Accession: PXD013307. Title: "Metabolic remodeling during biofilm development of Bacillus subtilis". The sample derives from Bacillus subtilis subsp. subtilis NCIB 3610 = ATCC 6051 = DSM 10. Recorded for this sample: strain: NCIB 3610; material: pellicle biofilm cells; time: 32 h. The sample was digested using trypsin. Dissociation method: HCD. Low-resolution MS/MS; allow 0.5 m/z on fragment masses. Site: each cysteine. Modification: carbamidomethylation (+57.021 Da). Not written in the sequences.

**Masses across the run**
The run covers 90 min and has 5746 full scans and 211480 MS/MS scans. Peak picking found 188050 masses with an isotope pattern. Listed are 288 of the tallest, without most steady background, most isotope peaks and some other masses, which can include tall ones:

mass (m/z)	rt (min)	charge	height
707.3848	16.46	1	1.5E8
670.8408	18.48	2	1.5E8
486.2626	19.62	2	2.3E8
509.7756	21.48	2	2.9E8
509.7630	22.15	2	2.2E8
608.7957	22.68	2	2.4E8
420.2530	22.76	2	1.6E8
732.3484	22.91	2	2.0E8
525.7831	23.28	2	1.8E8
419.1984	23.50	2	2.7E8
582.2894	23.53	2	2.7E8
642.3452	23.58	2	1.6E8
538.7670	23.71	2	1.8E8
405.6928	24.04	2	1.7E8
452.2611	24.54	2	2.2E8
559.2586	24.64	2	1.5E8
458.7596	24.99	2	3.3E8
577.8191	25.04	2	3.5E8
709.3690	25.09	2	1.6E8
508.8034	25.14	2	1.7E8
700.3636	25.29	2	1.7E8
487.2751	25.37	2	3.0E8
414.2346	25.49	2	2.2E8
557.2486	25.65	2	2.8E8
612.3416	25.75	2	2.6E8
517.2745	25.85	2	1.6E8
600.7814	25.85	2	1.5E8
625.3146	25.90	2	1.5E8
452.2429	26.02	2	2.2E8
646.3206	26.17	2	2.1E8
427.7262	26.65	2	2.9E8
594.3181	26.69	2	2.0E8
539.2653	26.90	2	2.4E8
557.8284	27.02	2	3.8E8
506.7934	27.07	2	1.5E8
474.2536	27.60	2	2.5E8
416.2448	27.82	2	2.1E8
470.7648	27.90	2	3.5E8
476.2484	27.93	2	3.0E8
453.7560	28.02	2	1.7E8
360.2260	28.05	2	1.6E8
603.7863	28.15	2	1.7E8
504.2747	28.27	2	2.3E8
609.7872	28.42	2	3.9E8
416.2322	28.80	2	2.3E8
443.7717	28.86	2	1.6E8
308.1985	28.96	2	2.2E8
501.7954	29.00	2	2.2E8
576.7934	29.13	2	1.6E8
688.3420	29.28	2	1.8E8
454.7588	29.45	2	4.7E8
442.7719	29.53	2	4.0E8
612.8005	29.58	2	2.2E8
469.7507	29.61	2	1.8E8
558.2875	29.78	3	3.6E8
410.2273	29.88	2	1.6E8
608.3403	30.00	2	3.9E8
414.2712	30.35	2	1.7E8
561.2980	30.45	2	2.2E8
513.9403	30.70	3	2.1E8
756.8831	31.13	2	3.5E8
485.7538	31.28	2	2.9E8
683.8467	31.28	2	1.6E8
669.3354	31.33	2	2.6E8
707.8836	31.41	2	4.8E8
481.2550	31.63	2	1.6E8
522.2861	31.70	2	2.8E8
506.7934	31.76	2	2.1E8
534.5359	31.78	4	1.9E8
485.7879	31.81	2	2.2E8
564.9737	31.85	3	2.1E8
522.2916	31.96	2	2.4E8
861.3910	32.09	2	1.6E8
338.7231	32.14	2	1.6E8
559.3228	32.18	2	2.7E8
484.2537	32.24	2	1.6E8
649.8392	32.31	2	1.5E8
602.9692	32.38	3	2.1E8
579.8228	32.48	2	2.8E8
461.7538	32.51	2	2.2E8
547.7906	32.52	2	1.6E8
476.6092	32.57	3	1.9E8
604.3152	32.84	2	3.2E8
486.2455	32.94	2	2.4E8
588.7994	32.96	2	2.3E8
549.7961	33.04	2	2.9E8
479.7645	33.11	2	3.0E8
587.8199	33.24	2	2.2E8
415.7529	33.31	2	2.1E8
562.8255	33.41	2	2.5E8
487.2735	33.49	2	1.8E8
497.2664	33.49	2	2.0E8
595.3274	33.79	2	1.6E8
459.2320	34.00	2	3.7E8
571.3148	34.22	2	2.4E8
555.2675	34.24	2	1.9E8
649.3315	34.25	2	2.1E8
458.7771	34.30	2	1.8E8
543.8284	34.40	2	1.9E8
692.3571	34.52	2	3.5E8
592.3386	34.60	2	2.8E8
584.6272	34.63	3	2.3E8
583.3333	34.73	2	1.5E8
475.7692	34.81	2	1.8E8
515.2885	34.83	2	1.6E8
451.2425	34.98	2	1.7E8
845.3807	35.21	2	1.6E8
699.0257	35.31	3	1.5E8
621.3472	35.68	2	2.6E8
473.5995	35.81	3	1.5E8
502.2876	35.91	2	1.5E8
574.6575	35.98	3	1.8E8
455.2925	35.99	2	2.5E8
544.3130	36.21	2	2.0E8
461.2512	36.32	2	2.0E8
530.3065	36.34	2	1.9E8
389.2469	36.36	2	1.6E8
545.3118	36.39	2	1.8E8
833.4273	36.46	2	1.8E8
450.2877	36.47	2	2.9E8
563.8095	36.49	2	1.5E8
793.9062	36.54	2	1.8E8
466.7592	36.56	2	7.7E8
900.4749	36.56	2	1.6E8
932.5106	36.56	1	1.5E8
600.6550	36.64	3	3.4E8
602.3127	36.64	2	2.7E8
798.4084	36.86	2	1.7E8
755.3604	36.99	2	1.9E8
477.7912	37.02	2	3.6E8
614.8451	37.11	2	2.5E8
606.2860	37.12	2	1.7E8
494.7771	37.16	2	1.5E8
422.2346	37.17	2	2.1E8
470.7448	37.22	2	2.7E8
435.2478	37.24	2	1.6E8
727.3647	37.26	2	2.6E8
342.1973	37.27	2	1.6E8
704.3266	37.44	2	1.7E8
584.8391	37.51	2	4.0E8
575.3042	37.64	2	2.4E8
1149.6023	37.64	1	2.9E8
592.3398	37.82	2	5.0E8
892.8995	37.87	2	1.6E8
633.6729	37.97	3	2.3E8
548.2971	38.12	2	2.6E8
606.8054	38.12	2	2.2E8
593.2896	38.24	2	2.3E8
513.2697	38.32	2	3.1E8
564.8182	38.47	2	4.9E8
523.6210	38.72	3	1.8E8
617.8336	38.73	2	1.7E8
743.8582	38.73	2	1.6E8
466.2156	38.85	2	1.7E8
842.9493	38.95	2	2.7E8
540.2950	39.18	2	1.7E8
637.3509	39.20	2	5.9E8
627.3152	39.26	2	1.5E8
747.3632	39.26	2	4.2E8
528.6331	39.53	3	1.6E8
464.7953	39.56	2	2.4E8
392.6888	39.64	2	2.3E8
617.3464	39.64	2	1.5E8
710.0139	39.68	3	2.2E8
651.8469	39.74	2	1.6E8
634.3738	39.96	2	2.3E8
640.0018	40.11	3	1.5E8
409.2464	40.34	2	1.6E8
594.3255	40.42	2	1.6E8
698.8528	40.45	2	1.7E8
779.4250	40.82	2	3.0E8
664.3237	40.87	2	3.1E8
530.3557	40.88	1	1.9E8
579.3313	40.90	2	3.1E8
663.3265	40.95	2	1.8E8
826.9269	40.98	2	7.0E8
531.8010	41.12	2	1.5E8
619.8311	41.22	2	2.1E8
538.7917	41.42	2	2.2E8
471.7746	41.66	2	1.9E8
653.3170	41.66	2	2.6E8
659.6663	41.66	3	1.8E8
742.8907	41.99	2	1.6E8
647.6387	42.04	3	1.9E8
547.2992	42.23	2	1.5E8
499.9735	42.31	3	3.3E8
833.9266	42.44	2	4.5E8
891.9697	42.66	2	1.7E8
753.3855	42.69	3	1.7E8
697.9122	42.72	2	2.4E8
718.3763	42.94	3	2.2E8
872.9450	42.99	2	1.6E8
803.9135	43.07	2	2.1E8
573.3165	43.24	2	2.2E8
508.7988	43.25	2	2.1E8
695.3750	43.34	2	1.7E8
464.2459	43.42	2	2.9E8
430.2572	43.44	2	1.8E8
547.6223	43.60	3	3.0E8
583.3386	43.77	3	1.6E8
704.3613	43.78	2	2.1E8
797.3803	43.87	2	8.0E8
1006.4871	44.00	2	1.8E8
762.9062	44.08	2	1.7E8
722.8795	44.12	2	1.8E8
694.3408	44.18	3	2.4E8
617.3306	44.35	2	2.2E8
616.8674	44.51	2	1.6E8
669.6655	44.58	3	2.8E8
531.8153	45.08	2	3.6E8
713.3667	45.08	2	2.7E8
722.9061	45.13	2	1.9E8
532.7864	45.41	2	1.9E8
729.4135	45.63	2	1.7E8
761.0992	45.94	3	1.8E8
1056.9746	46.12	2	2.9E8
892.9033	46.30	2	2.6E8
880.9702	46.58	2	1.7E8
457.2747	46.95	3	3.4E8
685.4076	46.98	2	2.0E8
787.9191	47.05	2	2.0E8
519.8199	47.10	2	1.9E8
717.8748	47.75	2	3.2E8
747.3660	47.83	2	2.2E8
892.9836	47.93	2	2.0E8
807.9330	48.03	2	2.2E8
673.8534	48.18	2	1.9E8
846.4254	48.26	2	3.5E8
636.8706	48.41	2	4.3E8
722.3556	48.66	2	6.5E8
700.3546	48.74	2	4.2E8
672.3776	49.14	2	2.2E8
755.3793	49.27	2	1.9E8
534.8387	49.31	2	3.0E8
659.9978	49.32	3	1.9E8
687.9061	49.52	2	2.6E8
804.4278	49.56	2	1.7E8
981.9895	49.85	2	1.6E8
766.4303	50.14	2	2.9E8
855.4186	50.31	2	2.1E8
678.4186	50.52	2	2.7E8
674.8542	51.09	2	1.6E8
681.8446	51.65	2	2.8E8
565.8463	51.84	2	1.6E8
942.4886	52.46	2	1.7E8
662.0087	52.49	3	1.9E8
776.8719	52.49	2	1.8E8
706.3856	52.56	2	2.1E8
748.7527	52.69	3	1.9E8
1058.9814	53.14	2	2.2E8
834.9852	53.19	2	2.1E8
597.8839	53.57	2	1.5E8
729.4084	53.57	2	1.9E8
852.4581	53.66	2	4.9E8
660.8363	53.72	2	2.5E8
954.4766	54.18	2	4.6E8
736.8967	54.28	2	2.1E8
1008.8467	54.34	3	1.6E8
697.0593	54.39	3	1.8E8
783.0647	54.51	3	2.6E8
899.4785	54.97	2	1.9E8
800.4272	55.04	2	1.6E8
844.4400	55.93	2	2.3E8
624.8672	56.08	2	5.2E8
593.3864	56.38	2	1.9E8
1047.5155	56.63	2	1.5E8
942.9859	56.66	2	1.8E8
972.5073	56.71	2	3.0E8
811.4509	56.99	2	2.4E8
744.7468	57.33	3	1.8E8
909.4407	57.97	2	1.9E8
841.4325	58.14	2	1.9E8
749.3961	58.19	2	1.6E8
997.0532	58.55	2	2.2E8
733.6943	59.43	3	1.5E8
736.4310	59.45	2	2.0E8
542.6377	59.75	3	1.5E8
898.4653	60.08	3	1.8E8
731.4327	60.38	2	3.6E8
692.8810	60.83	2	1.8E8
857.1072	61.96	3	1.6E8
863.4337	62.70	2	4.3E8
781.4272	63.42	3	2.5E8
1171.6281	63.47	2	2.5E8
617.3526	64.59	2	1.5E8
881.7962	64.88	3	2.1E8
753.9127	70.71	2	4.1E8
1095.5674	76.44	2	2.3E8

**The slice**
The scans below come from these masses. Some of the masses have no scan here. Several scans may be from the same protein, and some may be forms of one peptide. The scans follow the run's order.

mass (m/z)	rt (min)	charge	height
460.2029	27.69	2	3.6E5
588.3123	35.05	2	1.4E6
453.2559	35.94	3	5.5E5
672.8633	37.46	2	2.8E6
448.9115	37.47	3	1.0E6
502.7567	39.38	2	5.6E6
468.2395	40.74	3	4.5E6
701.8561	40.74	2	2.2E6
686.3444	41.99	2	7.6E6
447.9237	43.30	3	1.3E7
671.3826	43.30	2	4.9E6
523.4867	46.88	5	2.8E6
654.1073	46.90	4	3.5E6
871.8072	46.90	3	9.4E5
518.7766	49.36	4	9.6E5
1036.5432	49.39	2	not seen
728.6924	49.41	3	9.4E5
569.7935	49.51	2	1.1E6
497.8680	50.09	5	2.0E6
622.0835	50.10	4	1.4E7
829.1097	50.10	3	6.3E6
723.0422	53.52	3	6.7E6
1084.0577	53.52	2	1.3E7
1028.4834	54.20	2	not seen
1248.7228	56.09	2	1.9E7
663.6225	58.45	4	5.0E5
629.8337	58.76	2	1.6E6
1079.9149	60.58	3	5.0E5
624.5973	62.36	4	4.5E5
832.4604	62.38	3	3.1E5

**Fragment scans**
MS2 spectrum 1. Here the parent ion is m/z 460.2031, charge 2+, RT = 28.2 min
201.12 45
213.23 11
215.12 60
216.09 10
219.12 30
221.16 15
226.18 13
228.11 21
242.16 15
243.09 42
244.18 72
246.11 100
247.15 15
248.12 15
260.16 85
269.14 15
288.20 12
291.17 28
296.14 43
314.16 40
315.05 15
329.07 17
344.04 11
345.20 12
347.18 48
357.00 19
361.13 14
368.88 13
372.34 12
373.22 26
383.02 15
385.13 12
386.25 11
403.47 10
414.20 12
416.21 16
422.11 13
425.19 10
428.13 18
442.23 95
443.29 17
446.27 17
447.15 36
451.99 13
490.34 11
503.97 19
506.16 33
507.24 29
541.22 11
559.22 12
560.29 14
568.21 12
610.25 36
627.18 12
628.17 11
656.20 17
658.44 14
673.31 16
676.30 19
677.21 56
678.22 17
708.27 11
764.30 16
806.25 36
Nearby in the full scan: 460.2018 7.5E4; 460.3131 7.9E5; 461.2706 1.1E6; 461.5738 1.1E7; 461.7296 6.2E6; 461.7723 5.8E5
Proposed peptide: unknown

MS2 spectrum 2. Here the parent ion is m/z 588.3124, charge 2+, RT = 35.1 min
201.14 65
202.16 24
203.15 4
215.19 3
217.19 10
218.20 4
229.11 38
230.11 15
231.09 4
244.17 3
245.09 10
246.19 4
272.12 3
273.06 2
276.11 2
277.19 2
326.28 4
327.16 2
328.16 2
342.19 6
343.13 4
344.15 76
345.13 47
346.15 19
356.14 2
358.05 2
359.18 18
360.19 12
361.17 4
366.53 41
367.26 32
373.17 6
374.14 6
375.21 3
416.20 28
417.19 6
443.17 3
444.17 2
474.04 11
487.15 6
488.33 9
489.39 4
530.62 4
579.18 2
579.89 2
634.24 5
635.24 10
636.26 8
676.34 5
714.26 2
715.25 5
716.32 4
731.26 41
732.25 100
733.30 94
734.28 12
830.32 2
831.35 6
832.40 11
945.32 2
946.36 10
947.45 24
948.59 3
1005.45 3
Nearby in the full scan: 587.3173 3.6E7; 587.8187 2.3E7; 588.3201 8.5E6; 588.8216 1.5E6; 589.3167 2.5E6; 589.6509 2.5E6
Proposed peptide: unassigned

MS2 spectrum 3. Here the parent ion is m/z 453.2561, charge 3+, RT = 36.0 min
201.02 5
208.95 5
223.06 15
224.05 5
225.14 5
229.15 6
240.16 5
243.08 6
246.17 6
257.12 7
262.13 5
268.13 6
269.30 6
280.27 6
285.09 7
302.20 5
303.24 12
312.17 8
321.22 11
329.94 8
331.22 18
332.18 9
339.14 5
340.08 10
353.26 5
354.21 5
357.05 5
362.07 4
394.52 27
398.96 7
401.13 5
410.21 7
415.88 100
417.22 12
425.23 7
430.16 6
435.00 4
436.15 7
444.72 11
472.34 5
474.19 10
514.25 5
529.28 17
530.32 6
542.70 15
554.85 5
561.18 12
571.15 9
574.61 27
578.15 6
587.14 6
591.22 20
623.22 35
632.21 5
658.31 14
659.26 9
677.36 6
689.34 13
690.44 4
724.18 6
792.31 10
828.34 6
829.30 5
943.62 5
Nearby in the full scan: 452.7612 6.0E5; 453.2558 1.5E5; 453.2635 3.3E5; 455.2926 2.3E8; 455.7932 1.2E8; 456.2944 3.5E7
Proposed peptide: IPGM(ox)DGIEILKR - near certain, 99%
Explained peaks: {"y2": 303.24, "y4": 529.28, "y5": 658.31, "y5(2+)": 329.94, "y7": 828.34, "y8": 943.62, "y10(2+)": 574.61, "y11(2+)": 623.22, "b3": 268.13, "b6": 587.14, "a3": 240.16}

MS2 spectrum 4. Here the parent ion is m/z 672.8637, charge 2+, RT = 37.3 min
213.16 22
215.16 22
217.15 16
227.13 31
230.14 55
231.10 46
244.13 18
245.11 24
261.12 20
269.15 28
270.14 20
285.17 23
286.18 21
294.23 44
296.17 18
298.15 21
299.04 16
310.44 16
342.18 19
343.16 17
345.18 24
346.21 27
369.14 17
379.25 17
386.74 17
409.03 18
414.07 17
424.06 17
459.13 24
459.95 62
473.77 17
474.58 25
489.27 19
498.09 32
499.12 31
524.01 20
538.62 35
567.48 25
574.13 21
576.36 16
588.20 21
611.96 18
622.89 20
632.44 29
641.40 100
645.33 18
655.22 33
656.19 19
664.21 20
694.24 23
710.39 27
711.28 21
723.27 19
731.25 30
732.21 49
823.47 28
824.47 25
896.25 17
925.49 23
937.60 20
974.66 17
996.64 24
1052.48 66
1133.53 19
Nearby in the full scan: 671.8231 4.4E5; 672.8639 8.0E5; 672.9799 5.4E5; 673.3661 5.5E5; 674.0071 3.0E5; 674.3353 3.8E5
Proposed peptide: ERPDLVLLDM(ox)K - very likely, 95%
Explained peaks: {"y2": 294.23, "y3": 409.03, "b4": 498.09, "b6": 710.39, "b7": 823.47, "b2-NH3": 269.15}

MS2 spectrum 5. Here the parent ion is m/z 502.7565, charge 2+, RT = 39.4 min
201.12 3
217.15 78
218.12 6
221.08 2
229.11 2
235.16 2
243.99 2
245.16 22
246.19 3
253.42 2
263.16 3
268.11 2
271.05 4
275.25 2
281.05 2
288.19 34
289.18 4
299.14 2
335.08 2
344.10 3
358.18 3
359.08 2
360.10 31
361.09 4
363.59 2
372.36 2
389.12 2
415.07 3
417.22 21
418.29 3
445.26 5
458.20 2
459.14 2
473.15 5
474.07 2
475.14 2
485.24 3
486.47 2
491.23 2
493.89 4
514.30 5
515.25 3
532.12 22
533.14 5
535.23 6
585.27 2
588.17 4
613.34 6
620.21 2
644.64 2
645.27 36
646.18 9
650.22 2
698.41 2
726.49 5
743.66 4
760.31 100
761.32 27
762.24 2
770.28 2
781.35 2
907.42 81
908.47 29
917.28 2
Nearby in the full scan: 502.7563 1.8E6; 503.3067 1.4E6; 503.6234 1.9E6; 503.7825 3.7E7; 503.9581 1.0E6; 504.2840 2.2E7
Proposed peptide: PFDIDEIR - near certain, 99%
Explained peaks: {"y2": 288.19, "y3": 417.22, "y4": 532.12, "y5": 645.27, "y6": 760.31, "y7": 907.42, "b2": 245.16, "b3": 360.10, "b4": 473.15, "b5": 588.17, "y2-NH3": 271.05, "y4-H2O": 514.30, "a2": 217.15, "b3 iso1": 361.09, "y3 iso1": 418.29, "b4 iso1": 474.07, "y4 iso1": 533.14, "y5 iso1": 646.18, "y6 iso1": 761.32, "y7 iso1": 908.47}

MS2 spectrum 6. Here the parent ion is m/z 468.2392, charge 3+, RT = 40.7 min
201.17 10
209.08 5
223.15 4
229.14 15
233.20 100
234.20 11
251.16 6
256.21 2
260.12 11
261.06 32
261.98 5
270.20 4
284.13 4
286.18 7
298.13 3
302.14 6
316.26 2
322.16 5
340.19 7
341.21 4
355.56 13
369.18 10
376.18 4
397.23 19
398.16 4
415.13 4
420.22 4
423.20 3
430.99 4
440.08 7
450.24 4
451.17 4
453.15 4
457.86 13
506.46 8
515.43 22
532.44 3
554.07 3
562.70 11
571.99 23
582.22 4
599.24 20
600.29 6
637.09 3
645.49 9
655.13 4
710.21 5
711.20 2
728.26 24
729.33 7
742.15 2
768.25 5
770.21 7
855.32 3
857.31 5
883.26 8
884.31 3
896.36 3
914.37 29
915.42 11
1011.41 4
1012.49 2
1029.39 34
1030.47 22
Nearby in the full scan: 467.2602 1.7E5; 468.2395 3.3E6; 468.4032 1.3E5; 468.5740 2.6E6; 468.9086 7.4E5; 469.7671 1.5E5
Proposed peptide: LFLDGEEMAHIK - near certain, 99%
Explained peaks: {"y2": 260.12, "y3": 397.23, "y5": 599.24, "y6": 728.26, "y7": 857.31, "y8": 914.37, "y8(2+)": 457.86, "y9": 1029.39, "y9(2+)": 515.43, "y10(2+)": 571.99, "y11(2+)": 645.49, "b2": 261.06, "y4-H2O": 450.24, "y5-NH3": 582.22, "y6-H2O(2+)": 355.56, "y8-H2O": 896.36, "y9-H2O": 1011.41, "y10-H2O(2+)": 562.70, "a2": 233.20, "y3 iso1": 398.16, "y5 iso1": 600.29, "y6 iso1": 729.33, "y8 iso1": 915.42, "y9-H2O iso1": 1012.49, "y9 iso1": 1030.47}

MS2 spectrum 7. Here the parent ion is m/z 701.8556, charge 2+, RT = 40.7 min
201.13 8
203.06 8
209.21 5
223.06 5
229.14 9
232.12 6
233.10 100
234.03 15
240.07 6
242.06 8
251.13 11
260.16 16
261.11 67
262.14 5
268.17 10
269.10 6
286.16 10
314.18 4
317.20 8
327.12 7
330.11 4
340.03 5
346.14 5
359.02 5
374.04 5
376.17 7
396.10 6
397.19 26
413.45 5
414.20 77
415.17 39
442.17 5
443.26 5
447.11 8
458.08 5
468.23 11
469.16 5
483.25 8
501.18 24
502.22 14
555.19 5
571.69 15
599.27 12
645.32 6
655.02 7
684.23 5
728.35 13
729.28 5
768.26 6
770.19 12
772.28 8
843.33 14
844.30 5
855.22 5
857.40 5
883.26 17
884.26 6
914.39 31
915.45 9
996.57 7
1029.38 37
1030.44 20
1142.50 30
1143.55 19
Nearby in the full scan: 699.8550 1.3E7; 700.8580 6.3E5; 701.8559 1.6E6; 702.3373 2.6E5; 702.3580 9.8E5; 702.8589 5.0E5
Same neutral mass as scan 6, in a different charge state and at about the same time. Shared peaks include scan 6's y3, y5, y6, y7, y8, y9, y10(2+) and y11(2+).
Proposed peptide: LFLDGEEMAHIK - near certain, 99%
Explained peaks: {"y2": 260.16, "y3": 397.19, "y4": 468.23, "y5": 599.27, "y6": 728.35, "y7": 857.40, "y8": 914.39, "y9": 1029.38, "y10": 1142.50, "y10(2+)": 571.69, "y11(2+)": 645.32, "b2": 261.11, "y2-H2O": 242.06, "a2": 233.10, "a3": 346.14, "y4 iso1": 469.16, "y6 iso1": 729.28, "y8 iso1": 915.45, "y9 iso1": 1030.44}

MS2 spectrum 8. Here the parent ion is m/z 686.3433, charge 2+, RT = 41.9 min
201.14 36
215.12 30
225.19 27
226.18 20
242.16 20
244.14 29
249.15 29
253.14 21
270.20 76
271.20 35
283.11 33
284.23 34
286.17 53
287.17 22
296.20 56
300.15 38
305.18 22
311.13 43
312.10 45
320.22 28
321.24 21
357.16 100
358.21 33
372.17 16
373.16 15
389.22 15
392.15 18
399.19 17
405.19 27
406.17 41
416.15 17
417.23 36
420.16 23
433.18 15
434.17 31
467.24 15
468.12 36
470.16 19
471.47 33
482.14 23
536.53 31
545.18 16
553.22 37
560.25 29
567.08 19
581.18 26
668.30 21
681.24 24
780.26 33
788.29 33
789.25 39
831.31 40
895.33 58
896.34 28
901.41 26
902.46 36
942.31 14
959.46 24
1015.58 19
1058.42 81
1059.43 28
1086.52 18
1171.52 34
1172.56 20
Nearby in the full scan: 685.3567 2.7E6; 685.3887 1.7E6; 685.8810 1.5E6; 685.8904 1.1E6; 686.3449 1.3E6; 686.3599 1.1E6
Proposed peptide: VTLYDVNFDSAK - near certain, 99%
Explained peaks: {"y3": 305.18, "y4": 420.16, "y5": 567.08, "y6": 681.24, "y7": 780.26, "y8": 895.33, "y9": 1058.42, "y10": 1171.52, "b2": 201.14, "b3-H2O": 296.20, "a3": 286.17, "y8 iso1": 896.34, "y9 iso1": 1059.43, "y10 iso1": 1172.56}

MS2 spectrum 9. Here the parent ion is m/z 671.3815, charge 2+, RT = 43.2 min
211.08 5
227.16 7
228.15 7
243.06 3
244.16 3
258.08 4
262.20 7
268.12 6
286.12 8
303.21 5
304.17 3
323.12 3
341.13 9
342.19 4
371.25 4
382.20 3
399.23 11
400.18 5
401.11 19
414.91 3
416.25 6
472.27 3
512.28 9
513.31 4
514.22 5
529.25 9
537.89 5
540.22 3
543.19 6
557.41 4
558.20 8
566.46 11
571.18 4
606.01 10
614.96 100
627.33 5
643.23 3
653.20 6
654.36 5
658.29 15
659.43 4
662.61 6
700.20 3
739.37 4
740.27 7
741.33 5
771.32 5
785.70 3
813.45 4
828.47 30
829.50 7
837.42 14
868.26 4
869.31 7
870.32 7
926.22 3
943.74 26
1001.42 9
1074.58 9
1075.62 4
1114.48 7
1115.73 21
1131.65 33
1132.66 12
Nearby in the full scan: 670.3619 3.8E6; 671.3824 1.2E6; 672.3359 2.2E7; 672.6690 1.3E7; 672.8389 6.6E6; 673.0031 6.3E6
Compared with scan 3, the neutral mass is about 16.00 Da lighter. The peaks in common include scan 3's b3, y2, y5, y7 and y8. Moved by the same mass, divided by the ion's charge: scan 3's b6 to 571.18, y10(2+) to 566.46, y11(2+) to 614.96.
Proposed peptide: IPGMDGIEILKR - near certain, 99%
Explained peaks: {"y2": 303.21, "y3": 416.25, "y5": 658.29, "y7": 828.47, "y8": 943.74, "y8(2+)": 472.27, "y9": 1074.58, "y9(2+)": 537.89, "y10": 1131.65, "y10(2+)": 566.46, "y11(2+)": 614.96, "b2": 211.08, "b3": 268.12, "b4": 399.23, "b5": 514.22, "b6": 571.18, "b8": 813.45, "y2-NH3": 286.12, "y4-NH3": 512.28, "y10-NH3": 1114.48, "y11-H2O(2+)": 606.01, "a4": 371.25, "y5 iso1": 659.43, "y7 iso1": 829.50, "y9 iso1": 1075.62, "y10 iso1": 1132.66}

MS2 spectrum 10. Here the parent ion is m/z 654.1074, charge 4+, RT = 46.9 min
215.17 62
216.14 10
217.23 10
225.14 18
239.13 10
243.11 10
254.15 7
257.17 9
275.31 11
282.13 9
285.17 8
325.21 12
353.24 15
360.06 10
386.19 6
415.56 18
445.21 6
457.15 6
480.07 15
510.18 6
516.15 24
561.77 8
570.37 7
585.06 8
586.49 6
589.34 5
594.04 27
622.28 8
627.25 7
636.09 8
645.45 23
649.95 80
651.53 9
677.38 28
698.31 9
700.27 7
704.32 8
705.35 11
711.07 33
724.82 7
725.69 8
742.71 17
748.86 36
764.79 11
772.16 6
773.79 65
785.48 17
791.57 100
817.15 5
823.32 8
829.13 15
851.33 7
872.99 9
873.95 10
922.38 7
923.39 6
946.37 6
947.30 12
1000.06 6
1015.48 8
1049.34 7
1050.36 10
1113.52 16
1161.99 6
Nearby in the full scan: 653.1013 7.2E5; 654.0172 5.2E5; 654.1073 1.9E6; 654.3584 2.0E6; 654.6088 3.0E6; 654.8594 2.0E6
Proposed peptide: ELGALTHFAKPFDIDEIRDAVKK - near certain, 99%
Explained peaks: {"y2": 275.31, "y4": 445.21, "y7(2+)": 415.56, "y8(2+)": 480.07, "y10(2+)": 594.04, "y11(2+)": 651.53, "y12(2+)": 724.82, "y13(2+)": 773.79, "y13(3+)": 516.15, "y15(2+)": 872.99, "y16(2+)": 946.37, "y17(2+)": 1015.48, "y17(3+)": 677.38, "y18(3+)": 711.07, "y19(3+)": 748.86, "y20(3+)": 772.16, "y21(3+)": 791.57, "b2": 243.11, "y2-H2O": 257.17, "b2-H2O": 225.14, "b3-H2O": 282.13, "b4-H2O": 353.24, "b7-H2O": 704.32, "b8-H2O": 851.33, "b9-H2O": 922.38, "a2": 215.17, "precursor-H2O(4+)": 649.95}

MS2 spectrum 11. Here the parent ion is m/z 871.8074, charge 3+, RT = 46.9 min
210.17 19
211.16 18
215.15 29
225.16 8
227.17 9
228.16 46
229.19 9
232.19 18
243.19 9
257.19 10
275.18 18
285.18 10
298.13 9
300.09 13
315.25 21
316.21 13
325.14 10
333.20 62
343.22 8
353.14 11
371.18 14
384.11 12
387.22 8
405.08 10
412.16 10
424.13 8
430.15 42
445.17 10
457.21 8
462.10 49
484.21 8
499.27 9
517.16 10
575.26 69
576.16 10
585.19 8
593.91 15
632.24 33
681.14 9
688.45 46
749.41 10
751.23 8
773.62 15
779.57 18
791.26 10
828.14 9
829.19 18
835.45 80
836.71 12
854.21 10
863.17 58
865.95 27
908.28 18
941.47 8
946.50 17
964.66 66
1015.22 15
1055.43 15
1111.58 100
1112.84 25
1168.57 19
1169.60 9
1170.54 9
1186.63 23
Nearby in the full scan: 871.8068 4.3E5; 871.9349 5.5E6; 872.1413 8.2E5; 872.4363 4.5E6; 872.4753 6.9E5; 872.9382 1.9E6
Same neutral mass as scan 10, at another charge and at about the same time. The peaks in common include scan 10's b2, y2, y4, y10(2+), y13(2+), y16(2+), y17(2+) and y21(3+).
Proposed peptide: ELGALTHFAKPFDIDEIRDAVKK - near certain, 99%
Explained peaks: {"y2": 275.18, "y4": 445.17, "y10": 1186.63, "y10(2+)": 593.91, "y13(2+)": 773.62, "y16(2+)": 946.50, "y17(2+)": 1015.22, "y21(3+)": 791.26, "b2": 243.19, "b3": 300.09, "b4": 371.18, "b5": 484.21, "b6": 585.19, "y2-H2O": 257.19, "y10-H2O": 1168.57, "b2-H2O": 225.16, "b4-H2O": 353.14, "b20-H2O(2+)": 1111.58, "a2": 215.15, "a4": 343.22, "precursor-H2O(3+)": 865.95, "y10-H2O iso1": 1169.60}

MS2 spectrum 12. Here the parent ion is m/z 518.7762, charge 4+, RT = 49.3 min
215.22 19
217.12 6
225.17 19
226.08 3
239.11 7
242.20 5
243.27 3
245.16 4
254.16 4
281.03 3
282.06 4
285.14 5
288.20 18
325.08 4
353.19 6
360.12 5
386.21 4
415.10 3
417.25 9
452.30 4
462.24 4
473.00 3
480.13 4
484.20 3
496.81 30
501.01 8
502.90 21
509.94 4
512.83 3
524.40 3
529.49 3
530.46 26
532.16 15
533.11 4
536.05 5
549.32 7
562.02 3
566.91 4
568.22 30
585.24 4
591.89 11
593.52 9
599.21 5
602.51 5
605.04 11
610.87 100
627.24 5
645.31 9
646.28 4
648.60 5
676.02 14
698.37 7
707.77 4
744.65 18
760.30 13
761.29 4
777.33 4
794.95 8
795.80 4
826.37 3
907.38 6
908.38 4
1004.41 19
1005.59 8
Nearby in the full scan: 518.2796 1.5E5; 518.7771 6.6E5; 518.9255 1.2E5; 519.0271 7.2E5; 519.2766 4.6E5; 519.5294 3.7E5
Against scan 11, the neutral mass is about 541.32 Da lighter. The peaks in common include scan 11's b5 and b6. Shifted by that mass, divided by the ion's charge: that scan's y10 to 645.31 (y5 here), y13(2+) to 502.90 (y8(2+) here), y16(2+) to 676.02 (y11(2+) here), y17(2+) to 744.65 (y12(2+) here), y21(3+) to 610.87 (y16(3+) here).
Proposed peptide: ELGALTHFAKPFDIDEIR - near certain, 99%
Explained peaks: {"y2": 288.20, "y3": 417.25, "y4": 532.16, "y5": 645.31, "y6": 760.30, "y7": 907.38, "y8": 1004.41, "y8(2+)": 502.90, "y9(2+)": 566.91, "y11(2+)": 676.02, "y12(2+)": 744.65, "y12(3+)": 496.81, "y13(2+)": 794.95, "y13(3+)": 530.46, "y15(3+)": 591.89, "y16(3+)": 610.87, "b5": 484.20, "b6": 585.24, "y5-H2O": 627.24, "b3-H2O": 282.06, "y14(3+) or b6-NH3": 568.22, "y4 iso1": 533.11, "y5 iso1": 646.28, "y6 iso1": 761.29, "y7 iso1": 908.38, "y8 iso1": 1005.59}

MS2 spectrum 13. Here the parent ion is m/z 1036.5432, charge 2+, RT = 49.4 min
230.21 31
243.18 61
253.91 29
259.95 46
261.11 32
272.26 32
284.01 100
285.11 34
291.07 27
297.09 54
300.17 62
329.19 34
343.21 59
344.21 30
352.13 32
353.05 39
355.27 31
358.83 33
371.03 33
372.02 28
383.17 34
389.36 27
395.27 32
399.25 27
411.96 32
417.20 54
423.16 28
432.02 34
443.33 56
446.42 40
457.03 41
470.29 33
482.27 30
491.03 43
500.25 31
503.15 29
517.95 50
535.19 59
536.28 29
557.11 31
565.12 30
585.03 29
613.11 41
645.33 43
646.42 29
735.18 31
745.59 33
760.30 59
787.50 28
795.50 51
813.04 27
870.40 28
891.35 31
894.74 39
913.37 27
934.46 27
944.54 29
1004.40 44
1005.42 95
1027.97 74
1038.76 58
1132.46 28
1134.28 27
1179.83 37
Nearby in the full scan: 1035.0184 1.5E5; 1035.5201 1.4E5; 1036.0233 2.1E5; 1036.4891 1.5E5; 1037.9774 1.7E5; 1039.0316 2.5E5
Same neutral mass as scan 12, at another charge and at about the same time. Shared peaks include scan 12's b6, y3, y5, y6 and y8.
Proposed peptide: ELGALTHFAKPFDIDEIR - near certain, 99%
Explained peaks: {"y3": 417.20, "y5": 645.33, "y6": 760.30, "y8": 1004.40, "y9": 1132.46, "b2": 243.18, "b3": 300.17, "b4": 371.03, "b6": 585.03, "y3-H2O": 399.25, "b4-H2O": 353.05, "a3": 272.26}

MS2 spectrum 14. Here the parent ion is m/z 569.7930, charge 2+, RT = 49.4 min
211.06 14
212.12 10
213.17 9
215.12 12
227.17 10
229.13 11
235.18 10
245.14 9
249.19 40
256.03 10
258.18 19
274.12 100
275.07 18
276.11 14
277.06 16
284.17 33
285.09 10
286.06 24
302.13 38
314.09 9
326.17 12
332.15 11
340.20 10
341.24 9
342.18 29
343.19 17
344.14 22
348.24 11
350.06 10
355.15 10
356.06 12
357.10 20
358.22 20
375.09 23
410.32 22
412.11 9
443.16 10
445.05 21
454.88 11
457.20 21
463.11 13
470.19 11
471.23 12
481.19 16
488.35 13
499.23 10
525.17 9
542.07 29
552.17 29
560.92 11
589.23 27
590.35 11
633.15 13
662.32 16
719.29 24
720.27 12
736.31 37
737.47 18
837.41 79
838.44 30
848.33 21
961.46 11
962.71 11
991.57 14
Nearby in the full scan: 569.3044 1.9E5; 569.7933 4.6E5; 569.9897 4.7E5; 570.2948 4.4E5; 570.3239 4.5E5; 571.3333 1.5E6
Proposed peptide: DWTFTLVEK - near certain, 99%
Explained peaks: {"y2": 276.11, "y4": 488.35, "y5": 589.23, "y6": 736.31, "y7": 837.41, "b2": 302.13, "y3-H2O": 357.10, "y4-H2O": 470.19, "y4-NH3": 471.23, "y6-NH3": 719.29, "b5-H2O": 633.15, "a2": 274.12, "y3 or a3": 375.09, "precursor-H2O(2+)": 560.92, "y5 iso1": 590.35, "y6-NH3 iso1": 720.27, "y6 iso1": 737.47, "y7 iso1": 838.44}

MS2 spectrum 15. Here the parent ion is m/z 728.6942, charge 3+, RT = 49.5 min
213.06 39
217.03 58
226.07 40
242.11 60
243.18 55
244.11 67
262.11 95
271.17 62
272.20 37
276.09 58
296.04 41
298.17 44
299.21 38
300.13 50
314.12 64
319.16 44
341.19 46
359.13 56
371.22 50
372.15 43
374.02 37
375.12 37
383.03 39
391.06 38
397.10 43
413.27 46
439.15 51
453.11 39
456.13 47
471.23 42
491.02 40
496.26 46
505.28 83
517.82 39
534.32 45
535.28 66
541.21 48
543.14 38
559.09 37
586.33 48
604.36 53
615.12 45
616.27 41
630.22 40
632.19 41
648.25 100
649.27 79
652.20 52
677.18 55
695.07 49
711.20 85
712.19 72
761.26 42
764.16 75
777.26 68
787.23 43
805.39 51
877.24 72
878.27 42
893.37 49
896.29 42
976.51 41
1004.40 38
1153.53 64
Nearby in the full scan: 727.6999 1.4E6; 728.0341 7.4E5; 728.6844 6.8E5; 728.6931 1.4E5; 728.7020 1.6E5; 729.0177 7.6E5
Proposed peptide: KGSDPYFTLQAVLDDQSSGR - near certain, 99%
Explained peaks: {"y3": 319.16, "y5": 534.32, "y7": 764.16, "y8": 877.24, "y9": 976.51, "b6": 648.25, "b8": 896.29, "b9(2+)": 505.28, "y8 iso1": 878.27}

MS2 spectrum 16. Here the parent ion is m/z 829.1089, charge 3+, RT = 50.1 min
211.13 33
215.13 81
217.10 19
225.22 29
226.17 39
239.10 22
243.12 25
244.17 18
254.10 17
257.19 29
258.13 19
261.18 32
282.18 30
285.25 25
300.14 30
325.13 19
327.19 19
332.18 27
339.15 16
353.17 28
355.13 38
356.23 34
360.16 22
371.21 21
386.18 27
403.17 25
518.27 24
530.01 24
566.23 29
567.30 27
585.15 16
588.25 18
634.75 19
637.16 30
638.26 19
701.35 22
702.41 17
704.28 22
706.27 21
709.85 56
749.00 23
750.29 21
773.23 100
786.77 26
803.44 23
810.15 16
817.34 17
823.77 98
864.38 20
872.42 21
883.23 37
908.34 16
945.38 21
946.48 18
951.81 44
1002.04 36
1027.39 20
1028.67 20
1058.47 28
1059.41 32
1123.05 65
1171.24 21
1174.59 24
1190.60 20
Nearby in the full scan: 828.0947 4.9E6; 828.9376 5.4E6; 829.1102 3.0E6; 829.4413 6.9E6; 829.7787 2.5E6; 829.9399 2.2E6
Compared with scan 11, this peptide measures about 128.10 Da lighter. Shared peaks include that scan's b2, b3, b4 and b6. Moved by the same mass, divided by the ion's charge: scan 11's y10(2+) to 530.01 (y9(2+) here), y13(2+) to 709.85 (y12(2+) here).
Proposed peptide: ELGALTHFAKPFDIDEIRDAVK - near certain, 99%
Explained peaks: {"y5": 588.25, "y6": 701.35, "y8": 945.38, "y9(2+)": 530.01, "y12(2+)": 709.85, "y13(2+)": 773.23, "b2": 243.12, "b3": 300.14, "b4": 371.21, "b6": 585.15, "b2-H2O": 225.22, "b3-H2O": 282.18, "b4-H2O": 353.17, "b7-H2O": 704.28, "a2": 215.13, "y9 or y18(2+)": 1058.47}

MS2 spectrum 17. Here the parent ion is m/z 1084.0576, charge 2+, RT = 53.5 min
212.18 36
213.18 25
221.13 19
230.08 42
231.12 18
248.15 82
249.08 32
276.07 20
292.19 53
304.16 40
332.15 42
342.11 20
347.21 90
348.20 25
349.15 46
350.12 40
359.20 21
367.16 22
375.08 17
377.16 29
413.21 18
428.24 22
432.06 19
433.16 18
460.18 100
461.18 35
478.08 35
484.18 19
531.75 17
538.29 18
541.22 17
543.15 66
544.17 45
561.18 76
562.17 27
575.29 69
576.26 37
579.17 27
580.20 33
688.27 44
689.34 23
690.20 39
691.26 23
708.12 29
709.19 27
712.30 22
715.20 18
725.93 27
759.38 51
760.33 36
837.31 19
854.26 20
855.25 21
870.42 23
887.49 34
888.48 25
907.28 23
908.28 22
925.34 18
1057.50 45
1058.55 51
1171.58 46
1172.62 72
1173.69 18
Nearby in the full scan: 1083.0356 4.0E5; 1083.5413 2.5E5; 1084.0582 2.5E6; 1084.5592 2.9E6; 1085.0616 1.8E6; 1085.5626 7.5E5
Proposed peptide: EGYQTFQAANGLQALDIVTK - near certain, 99%
Explained peaks: {"y2": 248.15, "y3": 347.21, "y4": 460.18, "y5": 575.29, "y6": 688.27, "y7": 759.38, "y8": 887.49, "y10": 1057.50, "y11": 1171.58, "b4": 478.08, "b5": 579.17, "b7": 854.26, "b8": 925.34, "y8-NH3": 870.42, "b3-H2O": 332.15, "b5-H2O": 561.18, "b6-H2O": 708.12, "b7-NH3": 837.31, "b8-H2O": 907.28, "y4 iso1": 461.18, "y6 iso1": 689.34}

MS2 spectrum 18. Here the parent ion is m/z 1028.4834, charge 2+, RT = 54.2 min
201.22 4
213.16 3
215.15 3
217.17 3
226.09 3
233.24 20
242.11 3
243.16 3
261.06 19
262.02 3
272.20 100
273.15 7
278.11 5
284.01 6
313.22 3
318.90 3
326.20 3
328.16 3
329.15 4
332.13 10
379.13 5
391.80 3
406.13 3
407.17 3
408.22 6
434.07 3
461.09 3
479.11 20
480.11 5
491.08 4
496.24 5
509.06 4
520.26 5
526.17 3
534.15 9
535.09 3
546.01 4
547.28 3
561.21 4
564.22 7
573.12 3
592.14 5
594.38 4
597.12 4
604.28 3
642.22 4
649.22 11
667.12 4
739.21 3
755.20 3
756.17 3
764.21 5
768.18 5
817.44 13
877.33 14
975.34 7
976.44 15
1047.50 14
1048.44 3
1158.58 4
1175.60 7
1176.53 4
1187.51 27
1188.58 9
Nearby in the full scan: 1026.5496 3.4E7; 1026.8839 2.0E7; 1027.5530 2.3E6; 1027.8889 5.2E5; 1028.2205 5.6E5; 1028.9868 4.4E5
Compared with scan 15, the neutral mass is about 128.11 Da lighter. Recurring here: scan 15's y5, y7, y8 and y9. Shifted by that mass: that scan's b6 to 520.26 (b5 here), b8 to 768.18 (b7 here).
Proposed peptide: GSDPYFTLQAVLDDQSSGR - near certain, 99%
Explained peaks: {"y4": 406.13, "y5": 534.15, "y7": 764.21, "y8": 877.33, "y9": 976.44, "y10": 1047.50, "y11": 1175.60, "b5": 520.26, "b6": 667.12, "b7": 768.18, "b3-H2O": 242.11, "a4": 329.15, "y6 or b6-H2O": 649.22, "y5 iso1": 535.09, "y10 iso1": 1048.44, "y11 iso1": 1176.53}

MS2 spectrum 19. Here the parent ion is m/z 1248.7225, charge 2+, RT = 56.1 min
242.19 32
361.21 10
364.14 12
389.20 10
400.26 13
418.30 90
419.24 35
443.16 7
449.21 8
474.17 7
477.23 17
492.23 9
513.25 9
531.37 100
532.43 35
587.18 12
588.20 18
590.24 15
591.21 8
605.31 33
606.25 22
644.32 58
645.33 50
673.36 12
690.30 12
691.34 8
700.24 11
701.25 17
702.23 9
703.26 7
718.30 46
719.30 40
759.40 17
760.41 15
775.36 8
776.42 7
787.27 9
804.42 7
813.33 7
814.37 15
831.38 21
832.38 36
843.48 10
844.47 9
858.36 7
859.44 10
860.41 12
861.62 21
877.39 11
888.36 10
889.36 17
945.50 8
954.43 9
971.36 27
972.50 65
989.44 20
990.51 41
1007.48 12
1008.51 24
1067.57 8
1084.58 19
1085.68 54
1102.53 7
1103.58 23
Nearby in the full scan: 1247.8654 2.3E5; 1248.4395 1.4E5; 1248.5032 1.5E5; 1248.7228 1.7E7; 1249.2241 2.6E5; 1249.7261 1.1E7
Proposed peptide: unidentified

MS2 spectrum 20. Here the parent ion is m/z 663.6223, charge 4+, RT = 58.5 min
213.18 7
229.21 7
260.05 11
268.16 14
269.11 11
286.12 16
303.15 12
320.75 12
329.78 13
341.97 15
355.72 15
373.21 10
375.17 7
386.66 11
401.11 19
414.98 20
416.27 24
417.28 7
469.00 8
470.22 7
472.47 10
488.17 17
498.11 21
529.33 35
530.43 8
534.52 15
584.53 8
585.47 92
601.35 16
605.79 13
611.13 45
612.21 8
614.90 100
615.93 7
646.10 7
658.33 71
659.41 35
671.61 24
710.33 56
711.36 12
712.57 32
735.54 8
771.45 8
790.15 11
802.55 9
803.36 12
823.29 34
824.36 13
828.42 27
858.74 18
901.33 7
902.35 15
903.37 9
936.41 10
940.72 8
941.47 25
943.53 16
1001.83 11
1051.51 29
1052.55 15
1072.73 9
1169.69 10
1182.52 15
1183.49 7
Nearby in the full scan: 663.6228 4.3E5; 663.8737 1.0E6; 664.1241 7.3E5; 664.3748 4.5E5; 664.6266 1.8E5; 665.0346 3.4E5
Against scan 9, this peptide measures about 1309.71 Da heavier. The peaks in common include that scan's y2, y3, y5, y7, y8, y8(2+) and y11(2+).
Proposed peptide: ERPDLVLLDMKIPGMDGIEILKR - near certain, 99%
Explained peaks: {"y2": 303.15, "y3": 416.27, "y4": 529.33, "y5": 658.33, "y5(2+)": 329.78, "y6": 771.45, "y7": 828.42, "y7(2+)": 414.98, "y8": 943.53, "y8(2+)": 472.47, "y11(2+)": 614.90, "y12(2+)": 671.61, "y13(2+)": 735.54, "y14(3+)": 534.52, "y15(2+)": 858.74, "b2": 286.12, "b4": 498.11, "b5": 611.13, "b6": 710.33, "b6(2+)": 355.72, "b7": 823.29, "b8": 936.41, "b8(2+)": 469.00, "b9": 1051.51, "b10": 1182.52, "b12(2+)": 712.57, "b17(2+)": 941.47, "y11-H2O(2+)": 605.79, "b2-H2O": 268.16, "y3 iso1": 417.28, "y4 iso1": 530.43, "b5 iso1": 612.21, "y5 iso1": 659.41, "b6 iso1": 711.36, "b7 iso1": 824.36, "b9 iso1": 1052.55, "b10 iso1": 1183.49}

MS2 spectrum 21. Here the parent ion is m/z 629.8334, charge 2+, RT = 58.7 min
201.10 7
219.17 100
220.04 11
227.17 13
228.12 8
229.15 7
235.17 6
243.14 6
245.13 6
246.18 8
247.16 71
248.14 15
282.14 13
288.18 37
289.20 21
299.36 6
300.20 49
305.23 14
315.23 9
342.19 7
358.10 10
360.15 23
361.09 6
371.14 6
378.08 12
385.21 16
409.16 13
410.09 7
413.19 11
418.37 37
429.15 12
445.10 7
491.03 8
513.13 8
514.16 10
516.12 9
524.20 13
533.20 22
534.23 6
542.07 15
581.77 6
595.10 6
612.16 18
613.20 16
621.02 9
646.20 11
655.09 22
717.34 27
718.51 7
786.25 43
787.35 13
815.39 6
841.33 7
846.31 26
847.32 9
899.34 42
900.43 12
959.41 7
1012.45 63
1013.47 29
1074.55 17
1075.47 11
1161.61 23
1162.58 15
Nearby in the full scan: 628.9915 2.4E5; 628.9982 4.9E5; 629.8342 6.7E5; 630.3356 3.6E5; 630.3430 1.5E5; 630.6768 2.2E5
Proposed peptide: FVLLMMDYVK - toss-up, 50%; FVLIMMDYVK - toss-up, 50%
Mass alone cannot separate the I and L versions.
Explained peaks under the best match: {"y2": 246.18, "y3": 409.16, "y4": 524.20, "y6": 786.25, "y7": 899.34, "y8": 1012.45, "b2": 247.16, "b3": 360.15, "b8": 1013.47, "b3-H2O": 342.19, "b6-H2O": 717.34, "a2": 219.17, "a4": 445.10, "precursor-H2O(2+)": 621.02, "b3 iso1": 361.09, "b6-H2O iso1": 718.51, "y6 iso1": 787.35, "y7 iso1": 900.43}

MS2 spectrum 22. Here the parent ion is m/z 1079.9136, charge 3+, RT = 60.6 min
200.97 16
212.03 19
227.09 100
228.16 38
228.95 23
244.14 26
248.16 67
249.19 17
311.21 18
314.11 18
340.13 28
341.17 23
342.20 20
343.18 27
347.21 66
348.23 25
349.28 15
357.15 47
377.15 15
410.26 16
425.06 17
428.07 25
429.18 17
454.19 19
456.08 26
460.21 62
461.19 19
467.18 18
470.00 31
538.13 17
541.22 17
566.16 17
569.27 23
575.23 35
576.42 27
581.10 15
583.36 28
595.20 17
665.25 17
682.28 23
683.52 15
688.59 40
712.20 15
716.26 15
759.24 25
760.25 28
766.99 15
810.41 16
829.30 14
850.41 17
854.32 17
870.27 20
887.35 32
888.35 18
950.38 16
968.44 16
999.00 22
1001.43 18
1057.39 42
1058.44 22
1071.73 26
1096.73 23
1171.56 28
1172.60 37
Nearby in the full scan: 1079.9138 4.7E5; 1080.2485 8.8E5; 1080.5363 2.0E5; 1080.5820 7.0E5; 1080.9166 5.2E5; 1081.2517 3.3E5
Relative to scan 17, the neutral mass is about 1070.62 Da heavier. The peaks in common include scan 17's y3, y4, y5, y6, y7, y8, y10 and y11.
Proposed peptide: ILLNEVFNKEGYQTFQAANGLQALDIVTK - near certain, 99%
Explained peaks: {"y2": 248.16, "y3": 347.21, "y4": 460.21, "y5": 575.23, "y6": 688.59, "y7": 759.24, "y8": 887.35, "y10": 1057.39, "y11": 1171.56, "b2": 227.09, "b3": 340.13, "b4": 454.19, "b5": 583.36, "b6": 682.28, "b7": 829.30, "b5-NH3": 566.16, "b6-NH3": 665.25, "y4 iso1": 461.19, "y8 iso1": 888.35, "y10 iso1": 1058.44}

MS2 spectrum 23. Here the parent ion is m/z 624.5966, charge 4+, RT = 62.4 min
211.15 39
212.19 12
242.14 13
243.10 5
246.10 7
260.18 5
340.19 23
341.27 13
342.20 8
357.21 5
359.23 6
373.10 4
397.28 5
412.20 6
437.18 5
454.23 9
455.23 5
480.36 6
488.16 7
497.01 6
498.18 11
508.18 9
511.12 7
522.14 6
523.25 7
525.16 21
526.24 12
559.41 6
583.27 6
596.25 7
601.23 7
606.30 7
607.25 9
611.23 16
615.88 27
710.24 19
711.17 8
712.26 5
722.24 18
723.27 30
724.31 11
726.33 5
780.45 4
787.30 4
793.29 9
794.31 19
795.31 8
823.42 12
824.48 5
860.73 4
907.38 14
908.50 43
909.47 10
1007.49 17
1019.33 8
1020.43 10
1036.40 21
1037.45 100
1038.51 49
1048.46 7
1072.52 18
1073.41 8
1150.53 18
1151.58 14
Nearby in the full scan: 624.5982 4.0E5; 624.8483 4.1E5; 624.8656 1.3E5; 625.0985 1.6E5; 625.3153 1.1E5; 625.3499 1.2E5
Against scan 20, this peptide measures about 156.10 Da lighter. Recurring here: scan 20's b4, b5, b6 and b7. Moved by the same mass: that scan's y3 to 260.18 (y2 here), y4 to 373.10 (y3 here), y8 to 787.30 (y7 here).
Proposed peptide: ERPDLVLLDMKIPGMDGIEILK - near certain, 99%
Explained peaks: {"y2": 260.18, "y3": 373.10, "y7": 787.30, "y10": 1072.52, "y13(2+)": 723.27, "b4": 498.18, "b5": 611.23, "b6": 710.24, "b7": 823.42, "b7(2+)": 412.20, "y2-H2O": 242.14, "a8": 908.50, "b6 iso1": 711.17, "b7 iso1": 824.48, "y10 iso1": 1073.41}

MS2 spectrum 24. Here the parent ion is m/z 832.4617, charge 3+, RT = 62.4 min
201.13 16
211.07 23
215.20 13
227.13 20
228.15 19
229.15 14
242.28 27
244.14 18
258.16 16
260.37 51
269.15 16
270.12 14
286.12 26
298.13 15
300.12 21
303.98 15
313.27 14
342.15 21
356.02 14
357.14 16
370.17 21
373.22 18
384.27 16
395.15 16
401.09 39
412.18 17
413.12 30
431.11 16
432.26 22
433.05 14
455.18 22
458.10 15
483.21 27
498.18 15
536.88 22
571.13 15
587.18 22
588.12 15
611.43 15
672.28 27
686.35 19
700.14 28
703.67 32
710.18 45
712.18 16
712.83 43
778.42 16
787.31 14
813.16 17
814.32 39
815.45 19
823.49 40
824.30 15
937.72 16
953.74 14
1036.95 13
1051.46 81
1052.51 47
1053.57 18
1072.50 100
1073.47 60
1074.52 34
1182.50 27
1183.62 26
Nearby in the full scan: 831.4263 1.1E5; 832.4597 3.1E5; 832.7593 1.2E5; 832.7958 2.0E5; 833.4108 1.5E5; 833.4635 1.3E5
Same neutral mass as scan 23, at another charge and at about the same time. Shared peaks include that scan's b5, b6, b7, b7(2+), y2, y3, y7 and y10.
Proposed peptide: ERPDLVLLDMKIPGMDGIEILK - near certain, 98%
Explained peaks: {"y2": 260.37, "y3": 373.22, "y6": 672.28, "y7": 787.31, "y10": 1072.50, "y10(2+)": 536.88, "b2": 286.12, "b4": 498.18, "b5": 611.43, "b6": 710.18, "b7": 823.49, "b7(2+)": 412.18, "b9": 1051.46, "b10": 1182.50, "b12(2+)": 712.83, "a2": 258.16, "b7 iso1": 824.30, "b9 iso1": 1052.51, "y10 iso1": 1073.47}

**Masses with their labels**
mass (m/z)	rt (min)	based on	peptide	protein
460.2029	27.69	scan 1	unassigned	-
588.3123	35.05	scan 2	unassigned	-
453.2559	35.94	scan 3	IPGM(ox)DGIEILKR	spo0F
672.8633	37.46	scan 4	ERPDLVLLDM(ox)K	spo0F
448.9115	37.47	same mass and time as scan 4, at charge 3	ERPDLVLLDM(ox)K	spo0F
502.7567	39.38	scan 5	PFDIDEIR	spo0F
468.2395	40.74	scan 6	LFLDGEEMAHIK	xkdM (or a close relative)
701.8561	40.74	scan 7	LFLDGEEMAHIK	xkdM (or a close relative)
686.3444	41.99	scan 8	VTLYDVNFDSAK	xkdM (or a close relative)
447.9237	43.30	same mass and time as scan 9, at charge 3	IPGMDGIEILKR	spo0F
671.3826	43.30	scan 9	IPGMDGIEILKR	spo0F
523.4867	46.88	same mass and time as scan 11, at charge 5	ELGALTHFAKPFDIDEIRDAVKK	spo0F
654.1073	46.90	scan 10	ELGALTHFAKPFDIDEIRDAVKK	spo0F
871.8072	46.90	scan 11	ELGALTHFAKPFDIDEIRDAVKK	spo0F
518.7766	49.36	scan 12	ELGALTHFAKPFDIDEIR	spo0F
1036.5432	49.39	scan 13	ELGALTHFAKPFDIDEIR	spo0F
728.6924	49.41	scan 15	KGSDPYFTLQAVLDDQSSGR	xkdM
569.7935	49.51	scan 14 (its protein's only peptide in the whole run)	DWTFTLVEK	yoaF (rests on one peptide)
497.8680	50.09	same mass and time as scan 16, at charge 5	ELGALTHFAKPFDIDEIRDAVK	spo0F
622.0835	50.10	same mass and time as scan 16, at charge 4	ELGALTHFAKPFDIDEIRDAVK	spo0F
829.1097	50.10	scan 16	ELGALTHFAKPFDIDEIRDAVK	spo0F
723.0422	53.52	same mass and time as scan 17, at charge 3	EGYQTFQAANGLQALDIVTK	spo0F
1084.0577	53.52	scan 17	EGYQTFQAANGLQALDIVTK	spo0F
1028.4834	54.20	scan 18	GSDPYFTLQAVLDDQSSGR	xkdM
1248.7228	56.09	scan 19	unassigned	-
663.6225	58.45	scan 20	ERPDLVLLDMKIPGMDGIEILKR	spo0F
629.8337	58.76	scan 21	FVLLMMDYVK (I or L uncertain)	xkdM (or a close relative)
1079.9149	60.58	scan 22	ILLNEVFNKEGYQTFQAANGLQALDIVTK	spo0F
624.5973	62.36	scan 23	ERPDLVLLDMKIPGMDGIEILK	spo0F
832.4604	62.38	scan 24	ERPDLVLLDMKIPGMDGIEILK	spo0F

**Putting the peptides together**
- Scans 3, 4, 5, 9, 10, 11, 12, 13, 16, 17, 20, 22, 23 and 24: 10 peptides of Sporulation initiation phosphotransferase F (spo0F, P06628). These scans cover residues 17-68 and 95-117 of its 124 residues.
- Scans 6, 7, 8, 15, 18 and 21: 5 peptides of Phage-like element PBSX protein XkdM (xkdM, P54332). These scans cover residues 16-27, 70-99 and 104-115 of its 147 residues. 3 of the peptides could also come from a close relative.